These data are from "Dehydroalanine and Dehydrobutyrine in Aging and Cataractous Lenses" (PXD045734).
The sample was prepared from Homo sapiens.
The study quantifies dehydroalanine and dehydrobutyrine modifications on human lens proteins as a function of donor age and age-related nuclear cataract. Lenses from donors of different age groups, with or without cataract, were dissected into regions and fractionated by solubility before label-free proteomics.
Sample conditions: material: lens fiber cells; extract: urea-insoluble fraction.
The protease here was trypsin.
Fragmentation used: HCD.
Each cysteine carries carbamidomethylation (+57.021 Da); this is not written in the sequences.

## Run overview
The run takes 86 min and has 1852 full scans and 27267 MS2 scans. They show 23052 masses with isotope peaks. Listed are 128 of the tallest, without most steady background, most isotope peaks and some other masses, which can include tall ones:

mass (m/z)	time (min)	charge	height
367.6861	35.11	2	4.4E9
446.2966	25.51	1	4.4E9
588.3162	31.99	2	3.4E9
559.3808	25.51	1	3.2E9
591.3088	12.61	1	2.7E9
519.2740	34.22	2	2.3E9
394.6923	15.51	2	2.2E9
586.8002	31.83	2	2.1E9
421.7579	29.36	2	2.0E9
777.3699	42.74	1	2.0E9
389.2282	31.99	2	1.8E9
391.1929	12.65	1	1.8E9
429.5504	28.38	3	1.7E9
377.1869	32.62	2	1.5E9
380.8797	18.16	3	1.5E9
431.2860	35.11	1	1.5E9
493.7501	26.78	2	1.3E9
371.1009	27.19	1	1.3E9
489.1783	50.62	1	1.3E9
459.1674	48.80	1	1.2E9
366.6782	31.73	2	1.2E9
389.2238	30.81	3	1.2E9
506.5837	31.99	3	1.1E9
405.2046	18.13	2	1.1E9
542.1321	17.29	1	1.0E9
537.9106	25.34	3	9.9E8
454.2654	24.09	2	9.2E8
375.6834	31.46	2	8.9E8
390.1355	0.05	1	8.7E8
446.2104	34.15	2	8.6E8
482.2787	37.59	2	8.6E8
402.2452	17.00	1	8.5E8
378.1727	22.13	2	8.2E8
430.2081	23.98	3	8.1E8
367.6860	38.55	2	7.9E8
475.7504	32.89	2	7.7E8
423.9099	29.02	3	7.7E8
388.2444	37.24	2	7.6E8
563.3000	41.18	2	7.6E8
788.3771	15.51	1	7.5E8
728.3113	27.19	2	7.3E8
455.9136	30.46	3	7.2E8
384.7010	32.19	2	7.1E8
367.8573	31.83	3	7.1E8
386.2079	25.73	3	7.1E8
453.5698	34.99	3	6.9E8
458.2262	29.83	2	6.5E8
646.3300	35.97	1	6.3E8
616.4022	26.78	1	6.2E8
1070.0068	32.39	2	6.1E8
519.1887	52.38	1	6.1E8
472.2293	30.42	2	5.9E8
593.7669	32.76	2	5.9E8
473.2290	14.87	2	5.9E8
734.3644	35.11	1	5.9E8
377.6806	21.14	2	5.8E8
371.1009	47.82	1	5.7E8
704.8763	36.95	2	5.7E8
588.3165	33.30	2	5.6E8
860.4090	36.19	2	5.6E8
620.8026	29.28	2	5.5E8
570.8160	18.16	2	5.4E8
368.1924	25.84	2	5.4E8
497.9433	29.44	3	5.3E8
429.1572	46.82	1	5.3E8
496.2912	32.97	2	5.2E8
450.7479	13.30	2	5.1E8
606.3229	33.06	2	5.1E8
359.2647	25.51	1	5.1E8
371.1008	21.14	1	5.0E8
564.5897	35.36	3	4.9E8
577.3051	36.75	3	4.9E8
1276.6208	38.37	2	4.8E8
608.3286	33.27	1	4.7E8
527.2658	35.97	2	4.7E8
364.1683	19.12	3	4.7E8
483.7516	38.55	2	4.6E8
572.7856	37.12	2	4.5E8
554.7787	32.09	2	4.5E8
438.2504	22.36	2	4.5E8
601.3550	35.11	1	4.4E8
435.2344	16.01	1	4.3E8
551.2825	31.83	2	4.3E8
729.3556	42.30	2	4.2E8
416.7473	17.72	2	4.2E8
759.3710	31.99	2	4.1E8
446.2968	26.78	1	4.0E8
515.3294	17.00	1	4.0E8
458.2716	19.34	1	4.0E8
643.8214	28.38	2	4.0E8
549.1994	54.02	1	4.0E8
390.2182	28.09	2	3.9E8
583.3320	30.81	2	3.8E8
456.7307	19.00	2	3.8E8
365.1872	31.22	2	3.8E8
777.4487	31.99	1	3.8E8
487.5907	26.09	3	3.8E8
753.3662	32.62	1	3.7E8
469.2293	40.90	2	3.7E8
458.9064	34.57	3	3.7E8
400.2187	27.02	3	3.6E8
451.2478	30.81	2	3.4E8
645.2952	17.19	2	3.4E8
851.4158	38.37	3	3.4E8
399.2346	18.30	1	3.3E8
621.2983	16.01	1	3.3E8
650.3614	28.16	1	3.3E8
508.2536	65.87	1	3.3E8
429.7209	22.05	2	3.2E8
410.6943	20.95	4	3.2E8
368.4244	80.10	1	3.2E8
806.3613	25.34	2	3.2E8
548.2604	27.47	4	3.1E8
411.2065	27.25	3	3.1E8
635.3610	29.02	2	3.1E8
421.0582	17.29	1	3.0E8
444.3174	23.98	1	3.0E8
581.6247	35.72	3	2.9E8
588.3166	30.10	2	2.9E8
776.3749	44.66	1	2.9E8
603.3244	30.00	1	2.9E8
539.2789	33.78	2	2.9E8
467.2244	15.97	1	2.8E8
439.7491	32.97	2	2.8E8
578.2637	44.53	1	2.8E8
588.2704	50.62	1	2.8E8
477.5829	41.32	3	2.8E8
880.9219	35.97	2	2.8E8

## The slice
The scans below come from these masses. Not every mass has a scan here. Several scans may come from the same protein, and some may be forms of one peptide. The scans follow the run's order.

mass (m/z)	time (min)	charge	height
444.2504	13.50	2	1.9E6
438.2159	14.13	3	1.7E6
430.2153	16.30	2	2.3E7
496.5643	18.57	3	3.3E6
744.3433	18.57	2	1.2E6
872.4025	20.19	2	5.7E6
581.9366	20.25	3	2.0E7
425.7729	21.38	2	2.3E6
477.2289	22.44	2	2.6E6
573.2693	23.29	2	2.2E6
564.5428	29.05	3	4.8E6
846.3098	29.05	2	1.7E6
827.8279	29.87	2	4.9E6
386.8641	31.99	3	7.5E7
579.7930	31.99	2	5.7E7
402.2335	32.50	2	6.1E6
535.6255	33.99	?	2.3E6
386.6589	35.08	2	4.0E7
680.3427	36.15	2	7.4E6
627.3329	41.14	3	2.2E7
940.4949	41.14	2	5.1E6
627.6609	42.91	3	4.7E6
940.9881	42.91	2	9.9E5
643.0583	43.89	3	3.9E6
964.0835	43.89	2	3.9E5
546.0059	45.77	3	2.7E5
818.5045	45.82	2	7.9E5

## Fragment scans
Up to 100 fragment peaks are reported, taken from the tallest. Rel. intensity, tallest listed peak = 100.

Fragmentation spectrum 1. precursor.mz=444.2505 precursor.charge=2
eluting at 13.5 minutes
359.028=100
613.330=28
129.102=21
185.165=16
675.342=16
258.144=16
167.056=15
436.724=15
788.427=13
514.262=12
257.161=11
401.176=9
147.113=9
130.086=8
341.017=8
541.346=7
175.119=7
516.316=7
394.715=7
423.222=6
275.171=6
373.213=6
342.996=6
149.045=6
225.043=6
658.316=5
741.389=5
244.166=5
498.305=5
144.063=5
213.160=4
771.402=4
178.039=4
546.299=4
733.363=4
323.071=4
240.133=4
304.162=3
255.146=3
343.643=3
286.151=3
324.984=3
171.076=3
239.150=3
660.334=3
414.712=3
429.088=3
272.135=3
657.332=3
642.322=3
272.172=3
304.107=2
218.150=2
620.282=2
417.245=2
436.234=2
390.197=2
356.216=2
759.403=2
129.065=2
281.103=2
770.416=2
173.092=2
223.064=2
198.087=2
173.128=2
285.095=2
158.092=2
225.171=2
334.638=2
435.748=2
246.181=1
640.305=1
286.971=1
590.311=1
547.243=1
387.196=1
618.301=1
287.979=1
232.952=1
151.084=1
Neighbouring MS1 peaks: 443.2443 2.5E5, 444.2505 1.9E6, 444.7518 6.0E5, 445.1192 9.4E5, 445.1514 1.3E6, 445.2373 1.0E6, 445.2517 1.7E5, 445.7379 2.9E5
Matched peaks:
| m/z | ion |
|---|---|
| 147.113 | y1 +K |
| 275.171 | y2 +Q |
| 390.197 | y3 +D |
| 546.299 | y4 +R |
| 675.342 | y5 +E |
| 788.427 | y6 +L |
| 394.715 | y6^2 |
| 213.160 | b2 +VL |
| 498.305 | b4 +ER |
| 613.330 | b5 +D |
| 741.389 | b6 +Q |
| 129.102 | y1-H2O |
| 130.086 | y1-NH3 |
| 257.161 | y2-H2O |
| 258.144 | y2-NH3 |
| 657.332 | y5-H2O |
| 658.316 | y5-NH3 |
| 770.416 | y6-H2O |
| 771.402 | y6-NH3 |
| 185.165 | a2 |
| 401.176 | internal ERD |
| 514.262 | internal LERD |
Candidates:
- VLERDQK - 99%
From: Vesicle-associated membrane protein 2 (VAMP2, P63027) (or a close relative)

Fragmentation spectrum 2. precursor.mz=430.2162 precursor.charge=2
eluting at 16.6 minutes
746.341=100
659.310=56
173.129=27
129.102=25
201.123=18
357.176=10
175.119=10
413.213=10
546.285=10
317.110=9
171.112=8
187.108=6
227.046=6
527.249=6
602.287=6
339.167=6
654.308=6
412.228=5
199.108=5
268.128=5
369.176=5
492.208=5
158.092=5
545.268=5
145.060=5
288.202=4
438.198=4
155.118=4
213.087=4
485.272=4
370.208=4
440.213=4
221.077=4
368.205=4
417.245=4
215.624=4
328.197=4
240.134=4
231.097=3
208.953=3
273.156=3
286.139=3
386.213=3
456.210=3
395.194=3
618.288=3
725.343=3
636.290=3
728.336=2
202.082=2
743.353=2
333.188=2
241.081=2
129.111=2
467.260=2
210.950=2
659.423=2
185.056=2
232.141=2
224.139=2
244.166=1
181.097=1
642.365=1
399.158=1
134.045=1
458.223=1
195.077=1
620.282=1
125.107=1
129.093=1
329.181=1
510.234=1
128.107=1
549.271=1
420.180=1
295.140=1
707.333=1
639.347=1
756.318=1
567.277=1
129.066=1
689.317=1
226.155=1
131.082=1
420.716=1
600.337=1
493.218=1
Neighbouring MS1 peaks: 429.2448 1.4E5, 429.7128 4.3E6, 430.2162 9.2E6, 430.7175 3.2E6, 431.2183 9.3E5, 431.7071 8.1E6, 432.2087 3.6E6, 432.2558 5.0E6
Matched peaks:
| m/z | ion |
|---|---|
| 175.119 | y1 +R |
| 232.141 | y2 +G |
| 333.188 | y3 +T |
| 215.624 | y4^2 +P |
| 545.268 | y5 +D |
| 602.287 | y6 +G |
| 659.310 | y7 +G |
| 746.341 | y8 +S |
| 201.123 | b2 +IS |
| 527.249 | b6 |
| 158.092 | y1-NH3 |
| 412.228 | y4-H2O |
| 413.213 | y4-NH3 |
| 728.336 | y8-H2O |
| 240.134 | b3-H2O |
| 173.129 | a2 |
| 145.060 | internal SG |
| 171.112 | internal PT-CO |
| 181.097 | internal PT-H2O |
| 199.108 | internal PT |
| 202.082 | internal SGG |
| 213.087 | internal DP |
| 317.110 | internal SGGD |
Candidates:
- ISGGDPTGR - 99%
From: Cadherin-2 (CDH2, P19022)

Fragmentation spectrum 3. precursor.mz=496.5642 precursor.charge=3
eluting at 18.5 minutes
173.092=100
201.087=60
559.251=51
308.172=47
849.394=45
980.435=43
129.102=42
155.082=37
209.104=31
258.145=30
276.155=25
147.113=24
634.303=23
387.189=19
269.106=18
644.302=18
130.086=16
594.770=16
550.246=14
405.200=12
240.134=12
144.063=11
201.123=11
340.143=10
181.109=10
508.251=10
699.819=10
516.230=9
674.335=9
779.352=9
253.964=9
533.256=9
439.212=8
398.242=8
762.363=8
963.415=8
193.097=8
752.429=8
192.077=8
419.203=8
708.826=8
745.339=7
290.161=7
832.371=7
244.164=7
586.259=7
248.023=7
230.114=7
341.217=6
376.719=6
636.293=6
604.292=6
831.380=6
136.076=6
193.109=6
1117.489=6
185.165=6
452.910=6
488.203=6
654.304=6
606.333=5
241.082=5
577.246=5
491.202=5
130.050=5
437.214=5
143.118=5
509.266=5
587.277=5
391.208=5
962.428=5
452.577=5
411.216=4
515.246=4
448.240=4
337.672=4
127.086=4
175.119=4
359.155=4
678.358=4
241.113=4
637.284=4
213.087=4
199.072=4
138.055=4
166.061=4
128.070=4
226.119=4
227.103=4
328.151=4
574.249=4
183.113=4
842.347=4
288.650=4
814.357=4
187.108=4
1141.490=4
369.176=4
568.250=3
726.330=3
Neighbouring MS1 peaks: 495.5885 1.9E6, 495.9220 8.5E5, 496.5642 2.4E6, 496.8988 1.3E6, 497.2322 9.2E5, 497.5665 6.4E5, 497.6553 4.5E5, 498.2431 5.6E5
Matched peaks:
| m/z | ion |
|---|---|
| 147.113 | y1 +K |
| 276.155 | y2 +E |
| 405.200 | y3 +E |
| 533.256 | y4 +Q |
| 634.303 | y5 +T |
| 762.363 | y6 +Q |
| 849.394 | y7 +S |
| 980.435 | y8 +M |
| 1117.489 | y9 +H |
| 559.251 | y9^2 |
| 594.770 | y10^2 +A |
| 644.302 | y11^2 +V |
| 708.826 | y12^2 +E |
| 201.087 | b2 +AE |
| 508.251 | b5 +VAH |
| 726.330 | b7 +MS |
| 129.102 | y1-H2O |
| 130.086 | y1-NH3 |
| 258.145 | y2-H2O |
| 387.189 | y3-H2O |
| 515.246 | y4-H2O |
| 516.230 | y4-NH3 |
| 745.339 | y6-NH3 |
| 831.380 | y7-H2O |
| 832.371 | y7-NH3 |
| 962.428 | y8-H2O |
| 963.415 | y8-NH3 |
| 550.246 | y9-H2O^2 |
| 586.259 | y10-NH3^2 |
| 699.819 | y12-H2O^2 |
| 173.092 | a2 |
| 181.109 | internal AH-CO |
| 209.104 | internal AH |
| 230.114 | internal QT |
| 241.113 | internal HM-CO |
| 269.106 | internal HM |
| 308.172 | internal VAH |
| 340.143 | internal AHM |
| 359.155 | internal TQE |
| 437.214 | internal EVAH |
| 439.212 | internal VAHM |
| 488.203 | internal TQEE |
Candidates:
- AEVAHMSQTQEEK - 99%
From: Phakinin (BFSP2, Q13515)

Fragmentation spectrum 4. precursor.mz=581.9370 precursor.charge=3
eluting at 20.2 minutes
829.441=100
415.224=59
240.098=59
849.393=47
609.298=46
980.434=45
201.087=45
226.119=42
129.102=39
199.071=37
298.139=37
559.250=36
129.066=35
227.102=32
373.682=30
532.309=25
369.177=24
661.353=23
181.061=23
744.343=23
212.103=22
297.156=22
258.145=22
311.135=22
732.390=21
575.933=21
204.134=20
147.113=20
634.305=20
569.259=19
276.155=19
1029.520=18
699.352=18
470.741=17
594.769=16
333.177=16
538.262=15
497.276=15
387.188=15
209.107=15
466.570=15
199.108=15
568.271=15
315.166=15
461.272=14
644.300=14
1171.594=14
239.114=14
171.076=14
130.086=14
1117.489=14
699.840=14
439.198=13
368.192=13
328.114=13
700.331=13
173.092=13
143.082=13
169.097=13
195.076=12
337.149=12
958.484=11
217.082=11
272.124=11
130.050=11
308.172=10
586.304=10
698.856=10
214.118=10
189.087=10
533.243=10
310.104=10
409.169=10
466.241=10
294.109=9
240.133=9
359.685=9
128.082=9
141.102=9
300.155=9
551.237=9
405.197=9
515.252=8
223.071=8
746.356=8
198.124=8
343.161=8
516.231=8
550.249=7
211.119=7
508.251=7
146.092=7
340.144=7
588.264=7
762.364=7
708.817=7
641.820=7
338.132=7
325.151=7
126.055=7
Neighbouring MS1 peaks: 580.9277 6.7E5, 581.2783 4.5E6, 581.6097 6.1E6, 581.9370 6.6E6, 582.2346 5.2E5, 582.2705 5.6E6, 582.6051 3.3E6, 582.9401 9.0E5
Relative to scan 3, the neutral mass is about 256.12 Da heavier. Shared peaks include that scan's y5, y6, y7, y8, y9, y9^2, y10^2 and y11^2.
Matched peaks:
| m/z | ion |
|---|---|
| 147.113 | y1 +K |
| 276.155 | y2 +E |
| 405.197 | y3 +E |
| 634.305 | y5 +TQ |
| 762.364 | y6 +Q |
| 849.393 | y7 +S |
| 980.434 | y8 +M |
| 1117.489 | y9 +H |
| 559.250 | y9^2 |
| 594.769 | y10^2 +A |
| 644.300 | y11^2 +V |
| 744.343 | y13^2 +AE |
| 129.102 | y1-H2O |
| 130.086 | y1-NH3 |
| 258.145 | y2-H2O |
| 387.188 | y3-H2O |
| 516.231 | y4-NH3 |
| 550.249 | y9-H2O^2 |
| 239.114 | b2-H2O |
| 240.098 | b2-NH3 |
| 311.135 | b3-NH3 |
| 439.198 | b4-H2O |
| 538.262 | b5-H2O |
| 609.298 | b6-H2O |
| 746.356 | b7-H2O |
| 373.682 | b7-H2O^2 |
| 575.933 | p-H2O^3 |
| 300.155 | internal AEV |
| 308.172 | internal VAH |
| 340.144 | internal AHM |
Candidates:
- QQAEVAHMSQTQEEK - 99%
From: Phakinin (BFSP2, Q13515)

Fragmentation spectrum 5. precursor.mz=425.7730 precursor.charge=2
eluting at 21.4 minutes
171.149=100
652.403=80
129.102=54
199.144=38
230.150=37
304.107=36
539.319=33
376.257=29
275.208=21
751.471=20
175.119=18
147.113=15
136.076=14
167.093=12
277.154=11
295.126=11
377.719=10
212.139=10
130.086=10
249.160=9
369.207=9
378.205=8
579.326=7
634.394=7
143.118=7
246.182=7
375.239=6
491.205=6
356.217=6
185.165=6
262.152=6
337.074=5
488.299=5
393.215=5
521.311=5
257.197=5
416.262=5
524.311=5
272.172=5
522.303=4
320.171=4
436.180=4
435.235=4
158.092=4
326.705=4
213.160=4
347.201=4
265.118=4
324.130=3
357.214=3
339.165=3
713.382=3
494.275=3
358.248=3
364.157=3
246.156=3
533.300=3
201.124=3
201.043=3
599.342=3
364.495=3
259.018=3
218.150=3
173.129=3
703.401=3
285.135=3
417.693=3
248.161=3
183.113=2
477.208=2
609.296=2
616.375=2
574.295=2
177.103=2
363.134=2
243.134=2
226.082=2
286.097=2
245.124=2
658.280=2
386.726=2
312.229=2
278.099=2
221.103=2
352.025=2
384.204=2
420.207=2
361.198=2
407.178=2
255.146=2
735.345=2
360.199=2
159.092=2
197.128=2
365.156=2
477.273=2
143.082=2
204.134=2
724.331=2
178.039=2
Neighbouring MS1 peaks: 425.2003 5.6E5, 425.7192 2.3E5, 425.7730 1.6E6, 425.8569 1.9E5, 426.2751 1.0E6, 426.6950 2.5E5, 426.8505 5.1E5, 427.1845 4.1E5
Matched peaks:
| m/z | ion |
|---|---|
| 147.113 | y1 +K |
| 275.208 | y2 +K |
| 376.257 | y3 +T |
| 539.319 | y4 +Y |
| 652.403 | y5 +L |
| 326.705 | y5^2 |
| 751.471 | y6 +V |
| 199.144 | b2 +VV |
| 312.229 | b3 +L |
| 129.102 | y1-H2O |
| 130.086 | y1-NH3 |
| 257.197 | y2-H2O |
| 358.248 | y3-H2O |
| 521.311 | y4-H2O |
| 634.394 | y5-H2O |
| 171.149 | a2 |
| 185.165 | internal VL-CO |
| 212.139 | internal TK-H2O |
| 213.160 | internal VL |
| 230.150 | internal TK |
| 249.160 | internal LY-CO |
| 265.118 | internal YT |
| 277.154 | internal LY |
| 378.205 | internal LYT |
| 393.215 | internal YTK |
| 477.273 | internal VLYT |
| 136.076 | imm. Y |
Candidates:
- VVLYTKK - 99%
From: Cartilage acidic protein 1 (CRTAC1, Q9NQ79)

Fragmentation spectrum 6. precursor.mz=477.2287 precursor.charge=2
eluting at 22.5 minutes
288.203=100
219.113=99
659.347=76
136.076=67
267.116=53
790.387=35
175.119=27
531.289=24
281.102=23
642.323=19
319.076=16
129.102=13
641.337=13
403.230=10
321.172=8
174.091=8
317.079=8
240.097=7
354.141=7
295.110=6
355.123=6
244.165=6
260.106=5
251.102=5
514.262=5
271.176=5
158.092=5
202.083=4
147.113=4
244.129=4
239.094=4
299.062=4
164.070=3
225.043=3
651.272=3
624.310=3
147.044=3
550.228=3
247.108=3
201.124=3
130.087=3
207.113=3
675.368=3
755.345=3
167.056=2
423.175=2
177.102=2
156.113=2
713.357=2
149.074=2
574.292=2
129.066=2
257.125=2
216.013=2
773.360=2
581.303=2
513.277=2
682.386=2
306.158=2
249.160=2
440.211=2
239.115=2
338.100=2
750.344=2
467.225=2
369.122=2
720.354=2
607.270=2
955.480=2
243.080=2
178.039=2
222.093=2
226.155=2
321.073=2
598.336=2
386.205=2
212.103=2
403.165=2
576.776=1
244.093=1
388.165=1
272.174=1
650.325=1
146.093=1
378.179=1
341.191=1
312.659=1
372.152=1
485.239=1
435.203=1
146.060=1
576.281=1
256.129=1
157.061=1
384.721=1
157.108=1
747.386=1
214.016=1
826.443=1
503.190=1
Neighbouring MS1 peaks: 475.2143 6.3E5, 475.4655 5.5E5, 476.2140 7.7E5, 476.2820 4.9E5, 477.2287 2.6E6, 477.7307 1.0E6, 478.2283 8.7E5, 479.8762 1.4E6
Matched peaks:
| m/z | ion |
|---|---|
| 175.119 | y1 +R |
| 288.203 | y2 +I |
| 403.230 | y3 +N(+0.98) |
| 531.289 | y4 +Q |
| 659.347 | y5 +Q |
| 790.387 | y6 +M |
| 295.110 | b2 +YM |
| 157.108 | y1-H2O |
| 158.092 | y1-NH3 |
| 271.176 | y2-NH3 |
| 386.205 | y3-NH3 |
| 513.277 | y4-H2O |
| 514.262 | y4-NH3 |
| 642.323 | y5-NH3 |
| 773.360 | y6-NH3 |
| 267.116 | a2 |
| 244.093 | internal QN(+0.98) |
| 257.125 | internal QQ |
| 260.106 | internal MQ |
| 372.152 | internal QQN(+0.98) |
| 388.165 | internal MQQ |
| 485.239 | internal QQN(+0.98)I |
| 503.190 | internal MQQN(+0.98) |
| 136.076 | imm. Y |
Candidates:
- YMQQN(+0.98)IR - 99%
From: Cadherin-2 (CDH2, P19022)

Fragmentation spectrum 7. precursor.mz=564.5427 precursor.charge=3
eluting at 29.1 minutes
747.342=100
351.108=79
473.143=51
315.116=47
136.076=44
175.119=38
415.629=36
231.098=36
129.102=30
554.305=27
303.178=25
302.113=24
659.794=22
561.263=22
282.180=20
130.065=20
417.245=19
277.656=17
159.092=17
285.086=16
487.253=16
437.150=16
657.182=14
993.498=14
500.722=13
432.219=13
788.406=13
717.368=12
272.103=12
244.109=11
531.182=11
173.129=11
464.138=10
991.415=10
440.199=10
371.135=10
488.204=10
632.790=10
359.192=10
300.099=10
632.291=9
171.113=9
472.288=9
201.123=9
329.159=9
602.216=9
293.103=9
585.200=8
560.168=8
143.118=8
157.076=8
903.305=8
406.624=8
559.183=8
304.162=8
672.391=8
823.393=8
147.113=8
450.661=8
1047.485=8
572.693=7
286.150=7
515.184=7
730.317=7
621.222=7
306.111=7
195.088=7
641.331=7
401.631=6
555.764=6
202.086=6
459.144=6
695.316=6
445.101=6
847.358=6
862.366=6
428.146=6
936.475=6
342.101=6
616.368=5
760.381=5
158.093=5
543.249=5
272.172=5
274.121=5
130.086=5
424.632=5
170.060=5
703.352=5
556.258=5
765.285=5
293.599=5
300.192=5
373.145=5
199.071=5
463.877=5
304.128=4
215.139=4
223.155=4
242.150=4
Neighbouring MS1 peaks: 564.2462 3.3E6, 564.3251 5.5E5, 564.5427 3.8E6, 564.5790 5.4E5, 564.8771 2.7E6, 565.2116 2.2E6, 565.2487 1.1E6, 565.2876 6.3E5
Matched peaks:
| m/z | ion |
|---|---|
| 175.119 | y1 +R |
| 303.178 | y2 +Q |
| 432.219 | y3 +E |
| 561.263 | y4 +E |
| 747.342 | y5 +W |
| 862.366 | y6 +D |
| 991.415 | y7 +E |
| 572.693 | y8^2 +D(+37.95) |
| 621.222 | y9^2 +P |
| 158.093 | y1-NH3 |
| 286.150 | y2-NH3 |
| 543.249 | y4-H2O |
| 730.317 | y5-NH3 |
| 304.128 | b3-H2O |
| 136.076 | imm. Y |
| 159.092 | imm. W |
Candidates:
- GTYEPDEDWEEQR + a calcium ion in place of two protons (+37.947 Da) (site open) - 90%
From: Aquaporin-5 (AQP5, P55064)

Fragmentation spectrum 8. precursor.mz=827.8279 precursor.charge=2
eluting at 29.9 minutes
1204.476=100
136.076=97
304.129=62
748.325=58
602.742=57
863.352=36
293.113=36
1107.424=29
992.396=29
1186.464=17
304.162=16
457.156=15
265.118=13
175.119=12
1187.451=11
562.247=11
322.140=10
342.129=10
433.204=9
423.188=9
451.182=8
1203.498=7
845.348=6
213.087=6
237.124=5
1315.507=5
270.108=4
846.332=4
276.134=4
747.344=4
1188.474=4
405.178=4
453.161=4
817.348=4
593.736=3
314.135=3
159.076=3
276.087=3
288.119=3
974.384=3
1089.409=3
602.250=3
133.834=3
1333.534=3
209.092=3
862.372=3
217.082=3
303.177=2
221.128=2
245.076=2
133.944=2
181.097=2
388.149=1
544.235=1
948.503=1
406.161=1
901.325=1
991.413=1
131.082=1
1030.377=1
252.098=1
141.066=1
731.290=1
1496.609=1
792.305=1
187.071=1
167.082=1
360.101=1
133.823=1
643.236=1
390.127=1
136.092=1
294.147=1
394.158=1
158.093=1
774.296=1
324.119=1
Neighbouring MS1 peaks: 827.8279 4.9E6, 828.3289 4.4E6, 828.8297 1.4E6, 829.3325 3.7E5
Matched peaks:
| m/z | ion |
|---|---|
| 175.119 | y1 +R |
| 304.162 | y2 +Q(+0.98) |
| 433.204 | y3 +E |
| 562.247 | y4 +E |
| 748.325 | y5 +W |
| 863.352 | y6 +D |
| 992.396 | y7 +E |
| 1107.424 | y8 +D |
| 1204.476 | y9 +P |
| 602.742 | y9^2 |
| 159.076 | b2 +GT |
| 322.140 | b3 +Y |
| 451.182 | b4 +E |
| 792.305 | b7 +PDE |
| 158.093 | y1-NH3 |
| 544.235 | y4-H2O |
| 845.348 | y6-H2O |
| 846.332 | y6-NH3 |
| 974.384 | y7-H2O |
| 1089.409 | y8-H2O |
| 1186.464 | y9-H2O |
| 1187.451 | y9-NH3 |
| 593.736 | y9-H2O^2 |
| 1315.507 | y10-H2O |
| 141.066 | b2-H2O |
| 304.129 | b3-H2O |
| 774.296 | b7-H2O |
| 131.082 | a2 |
| 294.147 | a3 |
| 423.188 | a4 |
| 213.087 | internal PD |
| 217.082 | internal DE-CO |
| 237.124 | internal TY-CO |
| 245.076 | internal DE |
| 265.118 | internal TY |
| 293.113 | internal YE |
| 324.119 | internal EPD-H2O |
| 342.129 | internal EPD |
| 360.101 | internal DED |
| 394.158 | internal TYE |
| 457.156 | internal PDED |
| 643.236 | internal PDEDW |
| 136.076 | imm. Y |
Candidates:
- GTYEPDEDWEEQ(+0.98)R - 98%
From: Aquaporin-5 (AQP5, P55064)

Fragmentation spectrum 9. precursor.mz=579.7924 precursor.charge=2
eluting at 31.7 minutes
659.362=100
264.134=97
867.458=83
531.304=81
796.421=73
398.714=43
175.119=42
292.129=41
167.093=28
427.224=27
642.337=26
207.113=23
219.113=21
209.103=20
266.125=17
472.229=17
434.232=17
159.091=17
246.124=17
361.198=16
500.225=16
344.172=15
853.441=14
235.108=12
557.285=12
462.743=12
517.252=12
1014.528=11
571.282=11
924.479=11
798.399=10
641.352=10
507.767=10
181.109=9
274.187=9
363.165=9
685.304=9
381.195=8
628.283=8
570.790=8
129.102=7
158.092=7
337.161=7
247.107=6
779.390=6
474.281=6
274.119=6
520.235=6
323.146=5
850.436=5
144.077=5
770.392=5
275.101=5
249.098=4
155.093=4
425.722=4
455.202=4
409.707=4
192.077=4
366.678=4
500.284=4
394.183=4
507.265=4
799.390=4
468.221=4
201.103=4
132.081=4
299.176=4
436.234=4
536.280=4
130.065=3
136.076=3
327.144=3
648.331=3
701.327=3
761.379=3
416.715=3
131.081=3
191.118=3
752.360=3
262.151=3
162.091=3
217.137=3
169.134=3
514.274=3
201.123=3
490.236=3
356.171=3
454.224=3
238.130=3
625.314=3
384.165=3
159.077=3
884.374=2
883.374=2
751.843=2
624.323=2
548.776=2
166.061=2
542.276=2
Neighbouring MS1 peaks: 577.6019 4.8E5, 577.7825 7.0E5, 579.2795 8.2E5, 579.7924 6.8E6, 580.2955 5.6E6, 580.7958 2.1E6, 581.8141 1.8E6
Matched peaks:
| m/z | ion |
|---|---|
| 175.119 | y1 +R |
| 361.198 | y2 +W |
| 474.281 | y3 +L |
| 531.304 | y4 +G |
| 659.362 | y5 +Q |
| 796.421 | y6 +H |
| 398.714 | y6^2 |
| 867.458 | y7 +A |
| 434.232 | y7^2 |
| 1014.528 | y8 +F |
| 507.767 | y8^2 |
| 292.129 | b3 +GSF |
| 363.165 | b4 +A |
| 500.225 | b5 +H |
| 628.283 | b6 +Q |
| 685.304 | b7 +G |
| 158.092 | y1-NH3 |
| 344.172 | y2-NH3 |
| 514.274 | y4-NH3 |
| 642.337 | y5-NH3 |
| 779.390 | y6-NH3 |
| 850.436 | y7-NH3 |
| 425.722 | y7-NH3^2 |
| 542.276 | y9-H2O^2 |
| 274.119 | b3-H2O |
| 264.134 | a3 |
| 472.229 | a5 |
| 570.790 | p-H2O^2 |
| 571.282 | p-NH3^2 |
| 181.109 | internal AH-CO |
| 191.118 | internal FA-CO |
| 207.113 | internal SF-CO |
| 209.103 | internal AH |
| 219.113 | internal FA |
| 235.108 | internal SF |
| 238.130 | internal HQ-CO |
| 266.125 | internal HQ |
| 323.146 | internal HQG |
| 337.161 | internal AHQ |
| 356.171 | internal FAH |
| 394.183 | internal AHQG |
| 436.234 | internal HQGL |
| 159.091 | imm. W |
Candidates:
- GSFAHQGLWR - 99%
From: Lens fiber membrane intrinsic protein (LIM2, P55344)

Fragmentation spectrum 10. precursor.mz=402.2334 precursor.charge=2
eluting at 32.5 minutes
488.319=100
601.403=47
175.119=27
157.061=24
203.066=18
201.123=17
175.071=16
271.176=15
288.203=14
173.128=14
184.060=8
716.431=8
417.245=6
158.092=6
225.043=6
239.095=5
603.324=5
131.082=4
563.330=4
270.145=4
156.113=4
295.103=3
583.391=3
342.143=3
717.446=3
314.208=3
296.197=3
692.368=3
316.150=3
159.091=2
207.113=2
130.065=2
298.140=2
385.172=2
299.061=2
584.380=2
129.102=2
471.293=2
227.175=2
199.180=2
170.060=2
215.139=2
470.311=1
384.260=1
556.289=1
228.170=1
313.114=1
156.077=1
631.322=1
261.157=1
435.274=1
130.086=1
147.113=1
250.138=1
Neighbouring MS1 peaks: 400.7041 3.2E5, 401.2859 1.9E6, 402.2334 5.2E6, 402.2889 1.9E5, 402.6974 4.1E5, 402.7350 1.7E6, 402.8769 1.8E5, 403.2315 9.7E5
Matched peaks:
| m/z | ion |
|---|---|
| 175.119 | y1 +R |
| 288.203 | y2 +L |
| 488.319 | y4 +SI |
| 601.403 | y5 +I |
| 716.431 | y6 +N(+0.98) |
| 203.066 | b2 +SN(+0.98) |
| 316.150 | b3 +I |
| 158.092 | y1-NH3 |
| 271.176 | y2-NH3 |
| 384.260 | y3-NH3 |
| 470.311 | y4-H2O |
| 471.293 | y4-NH3 |
| 583.391 | y5-H2O |
| 584.380 | y5-NH3 |
| 298.140 | b3-H2O |
| 385.172 | b4-H2O |
| 175.071 | a2 |
| 173.128 | internal IS-CO |
| 199.180 | internal IL-CO |
| 201.123 | internal IS |
| 227.175 | internal IL |
| 296.197 | internal ISI-H2O |
| 314.208 | internal ISI |
Candidates:
- SN(+0.98)ISILR - 99%
From: Cadherin-2 (CDH2, P19022)

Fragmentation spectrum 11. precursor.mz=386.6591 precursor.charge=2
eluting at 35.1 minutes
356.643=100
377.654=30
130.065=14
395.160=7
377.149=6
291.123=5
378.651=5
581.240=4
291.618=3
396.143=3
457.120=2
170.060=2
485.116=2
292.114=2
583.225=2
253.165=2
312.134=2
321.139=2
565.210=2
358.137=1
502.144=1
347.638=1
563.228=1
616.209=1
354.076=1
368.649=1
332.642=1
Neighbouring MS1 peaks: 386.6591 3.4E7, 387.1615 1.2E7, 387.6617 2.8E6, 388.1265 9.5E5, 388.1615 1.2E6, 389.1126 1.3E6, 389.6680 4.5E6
Matched peaks: none made
Candidates: no confident match

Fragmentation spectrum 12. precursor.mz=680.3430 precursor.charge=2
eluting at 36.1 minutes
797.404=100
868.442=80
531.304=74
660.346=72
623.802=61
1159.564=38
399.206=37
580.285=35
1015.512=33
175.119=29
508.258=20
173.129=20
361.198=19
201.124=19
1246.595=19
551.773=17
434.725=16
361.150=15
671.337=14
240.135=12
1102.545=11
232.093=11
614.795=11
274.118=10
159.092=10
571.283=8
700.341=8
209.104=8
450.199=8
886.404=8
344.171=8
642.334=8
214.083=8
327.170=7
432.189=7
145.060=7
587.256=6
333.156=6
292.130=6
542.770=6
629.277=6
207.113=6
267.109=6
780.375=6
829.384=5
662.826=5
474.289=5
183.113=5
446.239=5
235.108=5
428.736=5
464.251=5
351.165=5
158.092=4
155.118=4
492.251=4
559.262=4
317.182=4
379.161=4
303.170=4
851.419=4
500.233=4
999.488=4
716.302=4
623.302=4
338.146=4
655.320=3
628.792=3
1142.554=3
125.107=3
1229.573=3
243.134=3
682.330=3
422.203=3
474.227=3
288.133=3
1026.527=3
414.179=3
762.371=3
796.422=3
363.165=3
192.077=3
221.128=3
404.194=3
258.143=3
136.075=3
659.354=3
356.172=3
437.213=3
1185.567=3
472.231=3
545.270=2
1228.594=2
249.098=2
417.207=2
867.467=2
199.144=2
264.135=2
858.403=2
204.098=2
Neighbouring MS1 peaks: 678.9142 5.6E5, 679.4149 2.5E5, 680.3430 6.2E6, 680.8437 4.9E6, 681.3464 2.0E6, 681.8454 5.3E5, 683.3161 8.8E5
Compared with scan 9, this peptide measures about 201.10 Da heavier. Recurring here: scan 9's y1, y2 and y4. Moved by the same mass: that scan's b6 to 829.384 (b8 here), b7 to 886.404 (b9 here).
Matched peaks:
| m/z | ion |
|---|---|
| 175.119 | y1 +R |
| 361.198 | y2 +W |
| 531.304 | y4 +GL |
| 660.346 | y5 +Q(+0.98) |
| 797.404 | y6 +H |
| 399.206 | y6^2 |
| 868.442 | y7 +A |
| 434.725 | y7^2 |
| 1015.512 | y8 +F |
| 508.258 | y8^2 |
| 1102.545 | y9 +S |
| 551.773 | y9^2 |
| 1159.564 | y10 +G |
| 580.285 | y10^2 |
| 1246.595 | y11 +S |
| 623.802 | y11^2 |
| 201.124 | b2 +LS |
| 258.143 | b3 +G |
| 700.341 | b7 |
| 829.384 | b8 +Q(+0.98) |
| 886.404 | b9 +G |
| 999.488 | b10 +L |
| 1185.567 | b11 +W |
| 158.092 | y1-NH3 |
| 344.171 | y2-NH3 |
| 780.375 | y6-NH3 |
| 851.419 | y7-NH3 |
| 542.770 | y9-H2O^2 |
| 571.283 | y10-H2O^2 |
| 1228.594 | y11-H2O |
| 1229.573 | y11-NH3 |
| 614.795 | y11-H2O^2 |
| 183.113 | b2-H2O |
| 240.135 | b3-H2O |
| 327.170 | b4-H2O |
| 545.270 | b6-H2O |
| 682.330 | b7-H2O |
| 173.129 | a2 |
| 671.337 | p-H2O^2 |
| 145.060 | internal SG |
| 207.113 | internal SF-CO |
| 209.104 | internal AH |
| 214.083 | internal SGS-H2O |
| 232.093 | internal SGS |
| 235.108 | internal SF |
| 267.109 | internal HQ(+0.98) |
| 274.118 | internal GSF-H2O |
| 292.130 | internal GSF |
| 338.146 | internal AHQ(+0.98) |
| 356.172 | internal FAH |
| 363.165 | internal GSFA |
| 379.161 | internal SGSF |
| 437.213 | internal HQ(+0.98)GL |
| 159.092 | imm. W |
Candidates:
- LSGSFAHQ(+0.98)GLWR - 99%
From: Lens fiber membrane intrinsic protein (LIM2, P55344)

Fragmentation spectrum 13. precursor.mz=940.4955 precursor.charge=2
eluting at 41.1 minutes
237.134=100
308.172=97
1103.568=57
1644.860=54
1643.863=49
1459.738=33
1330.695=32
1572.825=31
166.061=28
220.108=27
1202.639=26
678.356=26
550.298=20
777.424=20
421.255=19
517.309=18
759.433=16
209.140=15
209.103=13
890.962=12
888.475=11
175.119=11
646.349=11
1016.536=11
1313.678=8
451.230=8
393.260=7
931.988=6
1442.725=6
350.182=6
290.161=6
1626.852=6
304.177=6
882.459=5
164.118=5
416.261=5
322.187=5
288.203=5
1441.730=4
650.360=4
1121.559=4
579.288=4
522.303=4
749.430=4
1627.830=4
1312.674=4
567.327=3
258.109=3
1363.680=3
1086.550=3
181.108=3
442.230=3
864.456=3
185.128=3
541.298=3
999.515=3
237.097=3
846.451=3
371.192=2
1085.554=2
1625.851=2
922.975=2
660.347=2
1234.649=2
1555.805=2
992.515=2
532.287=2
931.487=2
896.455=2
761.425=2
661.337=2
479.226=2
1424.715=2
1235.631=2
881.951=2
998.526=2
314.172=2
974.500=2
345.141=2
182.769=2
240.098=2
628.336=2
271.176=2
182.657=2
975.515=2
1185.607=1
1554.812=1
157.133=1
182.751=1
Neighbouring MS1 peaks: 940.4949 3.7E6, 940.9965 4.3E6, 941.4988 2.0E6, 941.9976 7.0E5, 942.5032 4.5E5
Matched peaks:
| m/z | ion |
|---|---|
| 175.119 | y1 +R |
| 288.203 | y2 +L |
| 416.261 | y3 +Q |
| 517.309 | y4 +T |
| 646.349 | y5 +E |
| 759.433 | y6 +L |
| 888.475 | y7 +E |
| 1016.536 | y8 +Q |
| 1103.568 | y9 +S |
| 1202.639 | y10 +V |
| 1330.695 | y11 +Q |
| 1459.738 | y12 +E |
| 1572.825 | y13 +L |
| 1643.863 | y14 +A |
| 890.962 | y15^2 +H |
| 237.134 | b2 +VH |
| 308.172 | b3 +A |
| 421.255 | b4 +L |
| 550.298 | b5 +E |
| 678.356 | b6 +Q |
| 777.424 | b7 +V |
| 864.456 | b8 +S |
| 992.515 | b9 +Q |
| 1121.559 | b10 +E |
| 1234.649 | b11 +L |
| 1363.680 | b12 +E |
| 271.176 | y2-NH3 |
| 628.336 | y5-H2O |
| 998.526 | y8-H2O |
| 999.515 | y8-NH3 |
| 1085.554 | y9-H2O |
| 1086.550 | y9-NH3 |
| 1185.607 | y10-NH3 |
| 1312.674 | y11-H2O |
| 1313.678 | y11-NH3 |
| 1441.730 | y12-H2O |
| 1554.812 | y13-H2O |
| 1555.805 | y13-NH3 |
| 1625.851 | y14-H2O |
| 881.951 | y15-H2O^2 |
| 290.161 | b3-H2O |
| 532.287 | b5-H2O |
| 660.347 | b6-H2O |
| 846.451 | b8-H2O |
| 974.500 | b9-H2O |
| 209.140 | a2 |
| 393.260 | a4 |
| 522.303 | a5 |
| 650.360 | a6 |
| 749.430 | a7 |
| 931.487 | p-H2O^2 |
| 931.988 | p-NH3^2 |
| 157.133 | internal AL-CO |
| 181.108 | internal HA-CO |
| 185.128 | internal AL |
| 209.103 | internal HA |
| 240.098 | internal EQ-H2O |
| 258.109 | internal EQ |
| 314.172 | internal ALE |
| 322.187 | internal HAL |
| 345.141 | internal SQE |
| 371.192 | internal LEQ |
| 442.230 | internal ALEQ |
| 451.230 | internal HALE |
| 1442.725 | y12-H2O 13C |
| 1644.860 | y14 13C |
Candidates:
- VHALEQVSQELETQLR - 99%
From: Phakinin (BFSP2, Q13515)

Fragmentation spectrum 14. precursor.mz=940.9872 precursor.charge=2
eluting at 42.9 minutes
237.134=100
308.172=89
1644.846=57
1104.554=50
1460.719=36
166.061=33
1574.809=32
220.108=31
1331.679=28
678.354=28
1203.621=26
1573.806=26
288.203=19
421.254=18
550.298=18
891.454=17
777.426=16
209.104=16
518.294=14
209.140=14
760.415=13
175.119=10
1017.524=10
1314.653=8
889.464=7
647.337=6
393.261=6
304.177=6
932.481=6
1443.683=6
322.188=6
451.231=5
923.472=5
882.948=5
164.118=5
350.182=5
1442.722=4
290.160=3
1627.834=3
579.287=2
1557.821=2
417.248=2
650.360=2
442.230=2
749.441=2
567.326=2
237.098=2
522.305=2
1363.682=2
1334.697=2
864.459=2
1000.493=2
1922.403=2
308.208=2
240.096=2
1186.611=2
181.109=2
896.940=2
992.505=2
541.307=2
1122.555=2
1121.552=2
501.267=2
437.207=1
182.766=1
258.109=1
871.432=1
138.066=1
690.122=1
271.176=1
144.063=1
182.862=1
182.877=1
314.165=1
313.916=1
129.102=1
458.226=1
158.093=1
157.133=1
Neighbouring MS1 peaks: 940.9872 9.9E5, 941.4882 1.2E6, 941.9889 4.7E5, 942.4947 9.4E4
Compared with scan 13, this peptide measures about 0.98 Da heavier. Recurring here: scan 13's b6, b7, b8, b9, b10, b12, y1 and y2. Moved by the same mass: that scan's y3 to 417.248, y4 to 518.294, y5 to 647.337, y6 to 760.415, y7 to 889.464.
Matched peaks:
| m/z | ion |
|---|---|
| 175.119 | y1 +R |
| 288.203 | y2 +L |
| 417.248 | y3 +Q(+0.98) |
| 518.294 | y4 +T |
| 647.337 | y5 +E |
| 760.415 | y6 +L |
| 889.464 | y7 +E |
| 1017.524 | y8 +Q |
| 1104.554 | y9 +S |
| 1203.621 | y10 +V |
| 1331.679 | y11 +Q |
| 1460.719 | y12 +E |
| 1573.806 | y13 +L |
| 1644.846 | y14 +A |
| 891.454 | y15^2 +H |
| 237.134 | b2 +VH |
| 308.172 | b3 +A |
| 421.254 | b4 +L |
| 550.298 | b5 +E |
| 678.354 | b6 +Q |
| 777.426 | b7 +V |
| 864.459 | b8 +S |
| 992.505 | b9 +Q |
| 1121.552 | b10 +E |
| 1363.682 | b12 +LE |
| 158.093 | y1-NH3 |
| 271.176 | y2-NH3 |
| 501.267 | y4-NH3 |
| 1000.493 | y8-NH3 |
| 1314.653 | y11-NH3 |
| 1442.722 | y12-H2O |
| 1443.683 | y12-NH3 |
| 1627.834 | y14-NH3 |
| 882.948 | y15-NH3^2 |
| 290.160 | b3-H2O |
| 209.140 | a2 |
| 393.261 | a4 |
| 522.305 | a5 |
| 650.360 | a6 |
| 932.481 | p-NH3^2 |
| 181.109 | internal HA-CO |
| 209.104 | internal HA |
| 240.096 | internal EQ-H2O |
| 258.109 | internal EQ |
| 322.188 | internal HAL |
| 442.230 | internal ALEQ |
| 451.231 | internal HALE |
| 458.226 | internal SQEL |
| 1122.555 | b10 13C |
| 1574.809 | y13 13C |
Candidates:
- VHALEQVSQELETQ(+0.98)LR - 99%
From: Phakinin (BFSP2, Q13515)

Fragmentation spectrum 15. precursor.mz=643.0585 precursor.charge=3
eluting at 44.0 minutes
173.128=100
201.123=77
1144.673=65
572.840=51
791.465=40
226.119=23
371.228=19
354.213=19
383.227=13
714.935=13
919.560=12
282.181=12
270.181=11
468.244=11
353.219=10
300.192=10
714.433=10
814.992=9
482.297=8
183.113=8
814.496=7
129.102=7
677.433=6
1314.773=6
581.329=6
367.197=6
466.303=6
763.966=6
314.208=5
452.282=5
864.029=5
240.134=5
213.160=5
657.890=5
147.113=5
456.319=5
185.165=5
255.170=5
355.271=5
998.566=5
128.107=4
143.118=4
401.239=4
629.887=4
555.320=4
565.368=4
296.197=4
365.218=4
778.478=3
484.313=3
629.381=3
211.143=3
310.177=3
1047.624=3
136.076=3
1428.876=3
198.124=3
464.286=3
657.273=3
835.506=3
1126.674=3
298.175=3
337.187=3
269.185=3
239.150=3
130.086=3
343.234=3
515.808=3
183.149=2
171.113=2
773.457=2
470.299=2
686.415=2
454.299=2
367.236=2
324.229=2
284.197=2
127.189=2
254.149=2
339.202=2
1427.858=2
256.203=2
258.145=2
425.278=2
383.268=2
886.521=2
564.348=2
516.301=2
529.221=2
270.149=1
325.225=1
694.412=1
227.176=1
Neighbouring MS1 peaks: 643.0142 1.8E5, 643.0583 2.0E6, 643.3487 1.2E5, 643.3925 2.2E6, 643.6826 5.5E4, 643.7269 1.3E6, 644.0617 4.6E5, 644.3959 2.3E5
Matched peaks:
| m/z | ion |
|---|---|
| 147.113 | y1 +K |
| 310.177 | y2 +Y |
| 367.197 | y3 +G |
| 468.244 | y4 +T |
| 581.329 | y5 +I |
| 694.412 | y6 +I |
| 791.465 | y7 +P |
| 919.560 | y8 +K |
| 1047.624 | y9 +Q |
| 1144.673 | y10 +P |
| 572.840 | y10^2 |
| 629.381 | y11^2 +I |
| 1314.773 | y12 +G |
| 657.890 | y12^2 |
| 1427.858 | y13 +L |
| 714.433 | y13^2 |
| 763.966 | y14^2 +V |
| 814.496 | y15^2 +T |
| 864.029 | y16^2 +V |
| 201.123 | b2 +SL |
| 300.192 | b3 +V |
| 401.239 | b4 +T |
| 129.102 | y1-H2O |
| 130.086 | y1-NH3 |
| 773.457 | y7-H2O |
| 183.113 | b2-H2O |
| 282.181 | b3-H2O |
| 383.227 | b4-H2O |
| 482.297 | b5-H2O |
| 173.128 | a2 |
| 143.118 | internal LG-CO |
| 171.113 | internal LG |
| 183.149 | internal IP-CO |
| 185.165 | internal LV-CO |
| 198.124 | internal PQ-CO |
| 211.143 | internal IP |
| 213.160 | internal LV |
| 226.119 | internal PQ |
| 227.176 | internal II |
| 270.181 | internal VLG |
| 284.197 | internal LGI |
| 296.197 | internal LVT-H2O |
| 314.208 | internal LVT |
| 324.229 | internal PII |
| 339.202 | internal IPQ |
| 354.213 | internal PQK |
| 371.228 | internal TVLG |
| 425.278 | internal PIIT |
| 564.348 | internal PQKPI |
| 677.433 | internal PQKPII |
| 136.076 | imm. Y |
| 629.887 | y11^2 13C |
| 714.935 | y13^2 13C |
| 814.992 | y15^2 13C |
Candidates:
- SLVTVLGIPQKPIITGYK - 99%
From: Cell adhesion molecule 3 (CADM3, Q8N126)

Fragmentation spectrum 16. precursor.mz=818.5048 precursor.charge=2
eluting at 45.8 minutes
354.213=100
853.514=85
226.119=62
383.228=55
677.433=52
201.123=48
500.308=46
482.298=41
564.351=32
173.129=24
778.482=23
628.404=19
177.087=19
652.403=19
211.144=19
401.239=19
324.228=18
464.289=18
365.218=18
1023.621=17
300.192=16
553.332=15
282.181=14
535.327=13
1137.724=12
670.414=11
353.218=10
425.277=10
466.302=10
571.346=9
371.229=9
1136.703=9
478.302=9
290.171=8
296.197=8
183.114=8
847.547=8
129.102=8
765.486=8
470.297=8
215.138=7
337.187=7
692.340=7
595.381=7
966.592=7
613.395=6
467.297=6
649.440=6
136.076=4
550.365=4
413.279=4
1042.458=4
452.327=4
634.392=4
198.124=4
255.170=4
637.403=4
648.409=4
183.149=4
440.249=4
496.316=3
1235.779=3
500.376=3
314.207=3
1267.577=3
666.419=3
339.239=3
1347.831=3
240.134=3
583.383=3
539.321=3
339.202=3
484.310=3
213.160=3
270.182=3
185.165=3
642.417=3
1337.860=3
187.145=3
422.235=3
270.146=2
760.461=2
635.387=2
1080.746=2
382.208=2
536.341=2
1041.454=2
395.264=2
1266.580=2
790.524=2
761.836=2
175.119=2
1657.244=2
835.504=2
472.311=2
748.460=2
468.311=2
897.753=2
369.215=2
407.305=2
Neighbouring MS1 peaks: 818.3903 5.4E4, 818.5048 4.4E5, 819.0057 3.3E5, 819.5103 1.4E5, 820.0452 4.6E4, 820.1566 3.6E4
Compared with scan 15, this peptide measures about 291.16 Da lighter. Shared peaks include that scan's b2, b3 and b4. Shifted by that mass: scan 15's y4 to 177.087 (y2 here), y5 to 290.171 (y3 here), y8 to 628.404 (y6 here), y10 to 853.514 (y8 here), y12 to 1023.621 (y10 here).
Matched peaks:
| m/z | ion |
|---|---|
| 177.087 | y2 +TG |
| 290.171 | y3 +I |
| 628.404 | y6 +KPI |
| 853.514 | y8 +PQ |
| 966.592 | y9 +I |
| 1023.621 | y10 +G |
| 1235.779 | y12 +VL |
| 201.123 | b2 +SL |
| 300.192 | b3 +V |
| 401.239 | b4 +T |
| 500.308 | b5 +V |
| 613.395 | b6 +L |
| 670.414 | b7 +G |
| 1136.703 | b11 |
| 835.504 | y8-H2O |
| 183.114 | b2-H2O |
| 282.181 | b3-H2O |
| 383.228 | b4-H2O |
| 482.298 | b5-H2O |
| 595.381 | b6-H2O |
| 652.403 | b7-H2O |
| 765.486 | b8-H2O |
| 173.129 | a2 |
| 472.311 | a5 |
| 642.417 | a7 |
| 183.149 | internal IP-CO |
| 185.165 | internal LV-CO |
| 187.145 | internal IT-CO |
| 198.124 | internal PQ-CO |
| 211.144 | internal IP |
| 213.160 | internal LV |
| 215.138 | internal IT |
| 226.119 | internal PQ |
| 270.182 | internal VLG |
| 296.197 | internal LVT-H2O |
| 314.207 | internal LVT |
| 324.228 | internal PII |
| 339.202 | internal IPQ |
| 339.239 | internal KPI |
| 354.213 | internal PQK |
| 371.229 | internal TVLG |
| 413.279 | internal LVTV |
| 425.277 | internal PIIT |
| 452.327 | internal KPII |
| 467.297 | internal IPQK |
| 564.351 | internal PQKPI |
| 677.433 | internal PQKPII |
Candidates:
- SLVTVLGIPQKPIITG - 99%
From: Cell adhesion molecule 3 (CADM3, Q8N126)

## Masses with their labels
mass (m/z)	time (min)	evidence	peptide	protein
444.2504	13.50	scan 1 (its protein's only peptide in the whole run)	VLERDQK	VAMP2 (or a close relative) (rests on one peptide)
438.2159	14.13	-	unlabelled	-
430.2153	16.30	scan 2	ISGGDPTGR	CDH2
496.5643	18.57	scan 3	AEVAHMSQTQEEK	BFSP2
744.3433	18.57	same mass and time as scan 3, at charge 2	AEVAHMSQTQEEK	BFSP2
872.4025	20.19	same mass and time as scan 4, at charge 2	QQAEVAHMSQTQEEK	BFSP2
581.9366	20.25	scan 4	QQAEVAHMSQTQEEK	BFSP2
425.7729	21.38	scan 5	VVLYTKK	CRTAC1
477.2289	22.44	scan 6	YMQQN(+0.98)IR	CDH2
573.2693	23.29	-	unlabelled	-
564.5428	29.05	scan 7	GTYEPDEDWEEQR and a calcium ion in place of two protons (+37.947 Da), position not fixed by the fragments	AQP5
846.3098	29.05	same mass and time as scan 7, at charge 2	GTYEPDEDWEEQR with a calcium ion in place of two protons (+37.947 Da) (unlocalised)	AQP5
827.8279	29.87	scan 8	GTYEPDEDWEEQ(+0.98)R	AQP5
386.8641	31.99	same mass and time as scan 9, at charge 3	GSFAHQGLWR	LIM2
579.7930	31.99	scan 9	GSFAHQGLWR	LIM2
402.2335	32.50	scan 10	SN(+0.98)ISILR	CDH2
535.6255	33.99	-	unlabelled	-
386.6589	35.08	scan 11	unlabelled	-
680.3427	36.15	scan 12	LSGSFAHQ(+0.98)GLWR	LIM2
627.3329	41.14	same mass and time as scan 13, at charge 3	VHALEQVSQELETQLR	BFSP2
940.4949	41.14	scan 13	VHALEQVSQELETQLR	BFSP2
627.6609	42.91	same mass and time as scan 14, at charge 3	VHALEQVSQELETQ(+0.98)LR	BFSP2
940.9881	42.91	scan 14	VHALEQVSQELETQ(+0.98)LR	BFSP2
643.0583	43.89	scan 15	SLVTVLGIPQKPIITGYK	CADM3
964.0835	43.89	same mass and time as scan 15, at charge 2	SLVTVLGIPQKPIITGYK	CADM3
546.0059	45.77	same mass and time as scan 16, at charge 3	SLVTVLGIPQKPIITG	CADM3
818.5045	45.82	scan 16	SLVTVLGIPQKPIITG	CADM3

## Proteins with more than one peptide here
- Scans 2, 6 and 10: 3 peptides of Cadherin-2 (CDH2, P19022). These scans cover residues 422-430, 527-533 and 691-697 of its 906 residues.
- Scans 3, 4, 13 and 14: 3 peptides of Phakinin (BFSP2, Q13515). These scans cover residues 122-137 and 298-312 of its 415 residues.
- Scans 9 and 12: 2 peptides of Lens fiber membrane intrinsic protein (LIM2, P55344). These scans cover residues 33-44 of its 173 residues.
- Scans 15 and 16: 2 peptides of Cell adhesion molecule 3 (CADM3, Q8N126). These scans cover residues 122-139 of its 398 residues.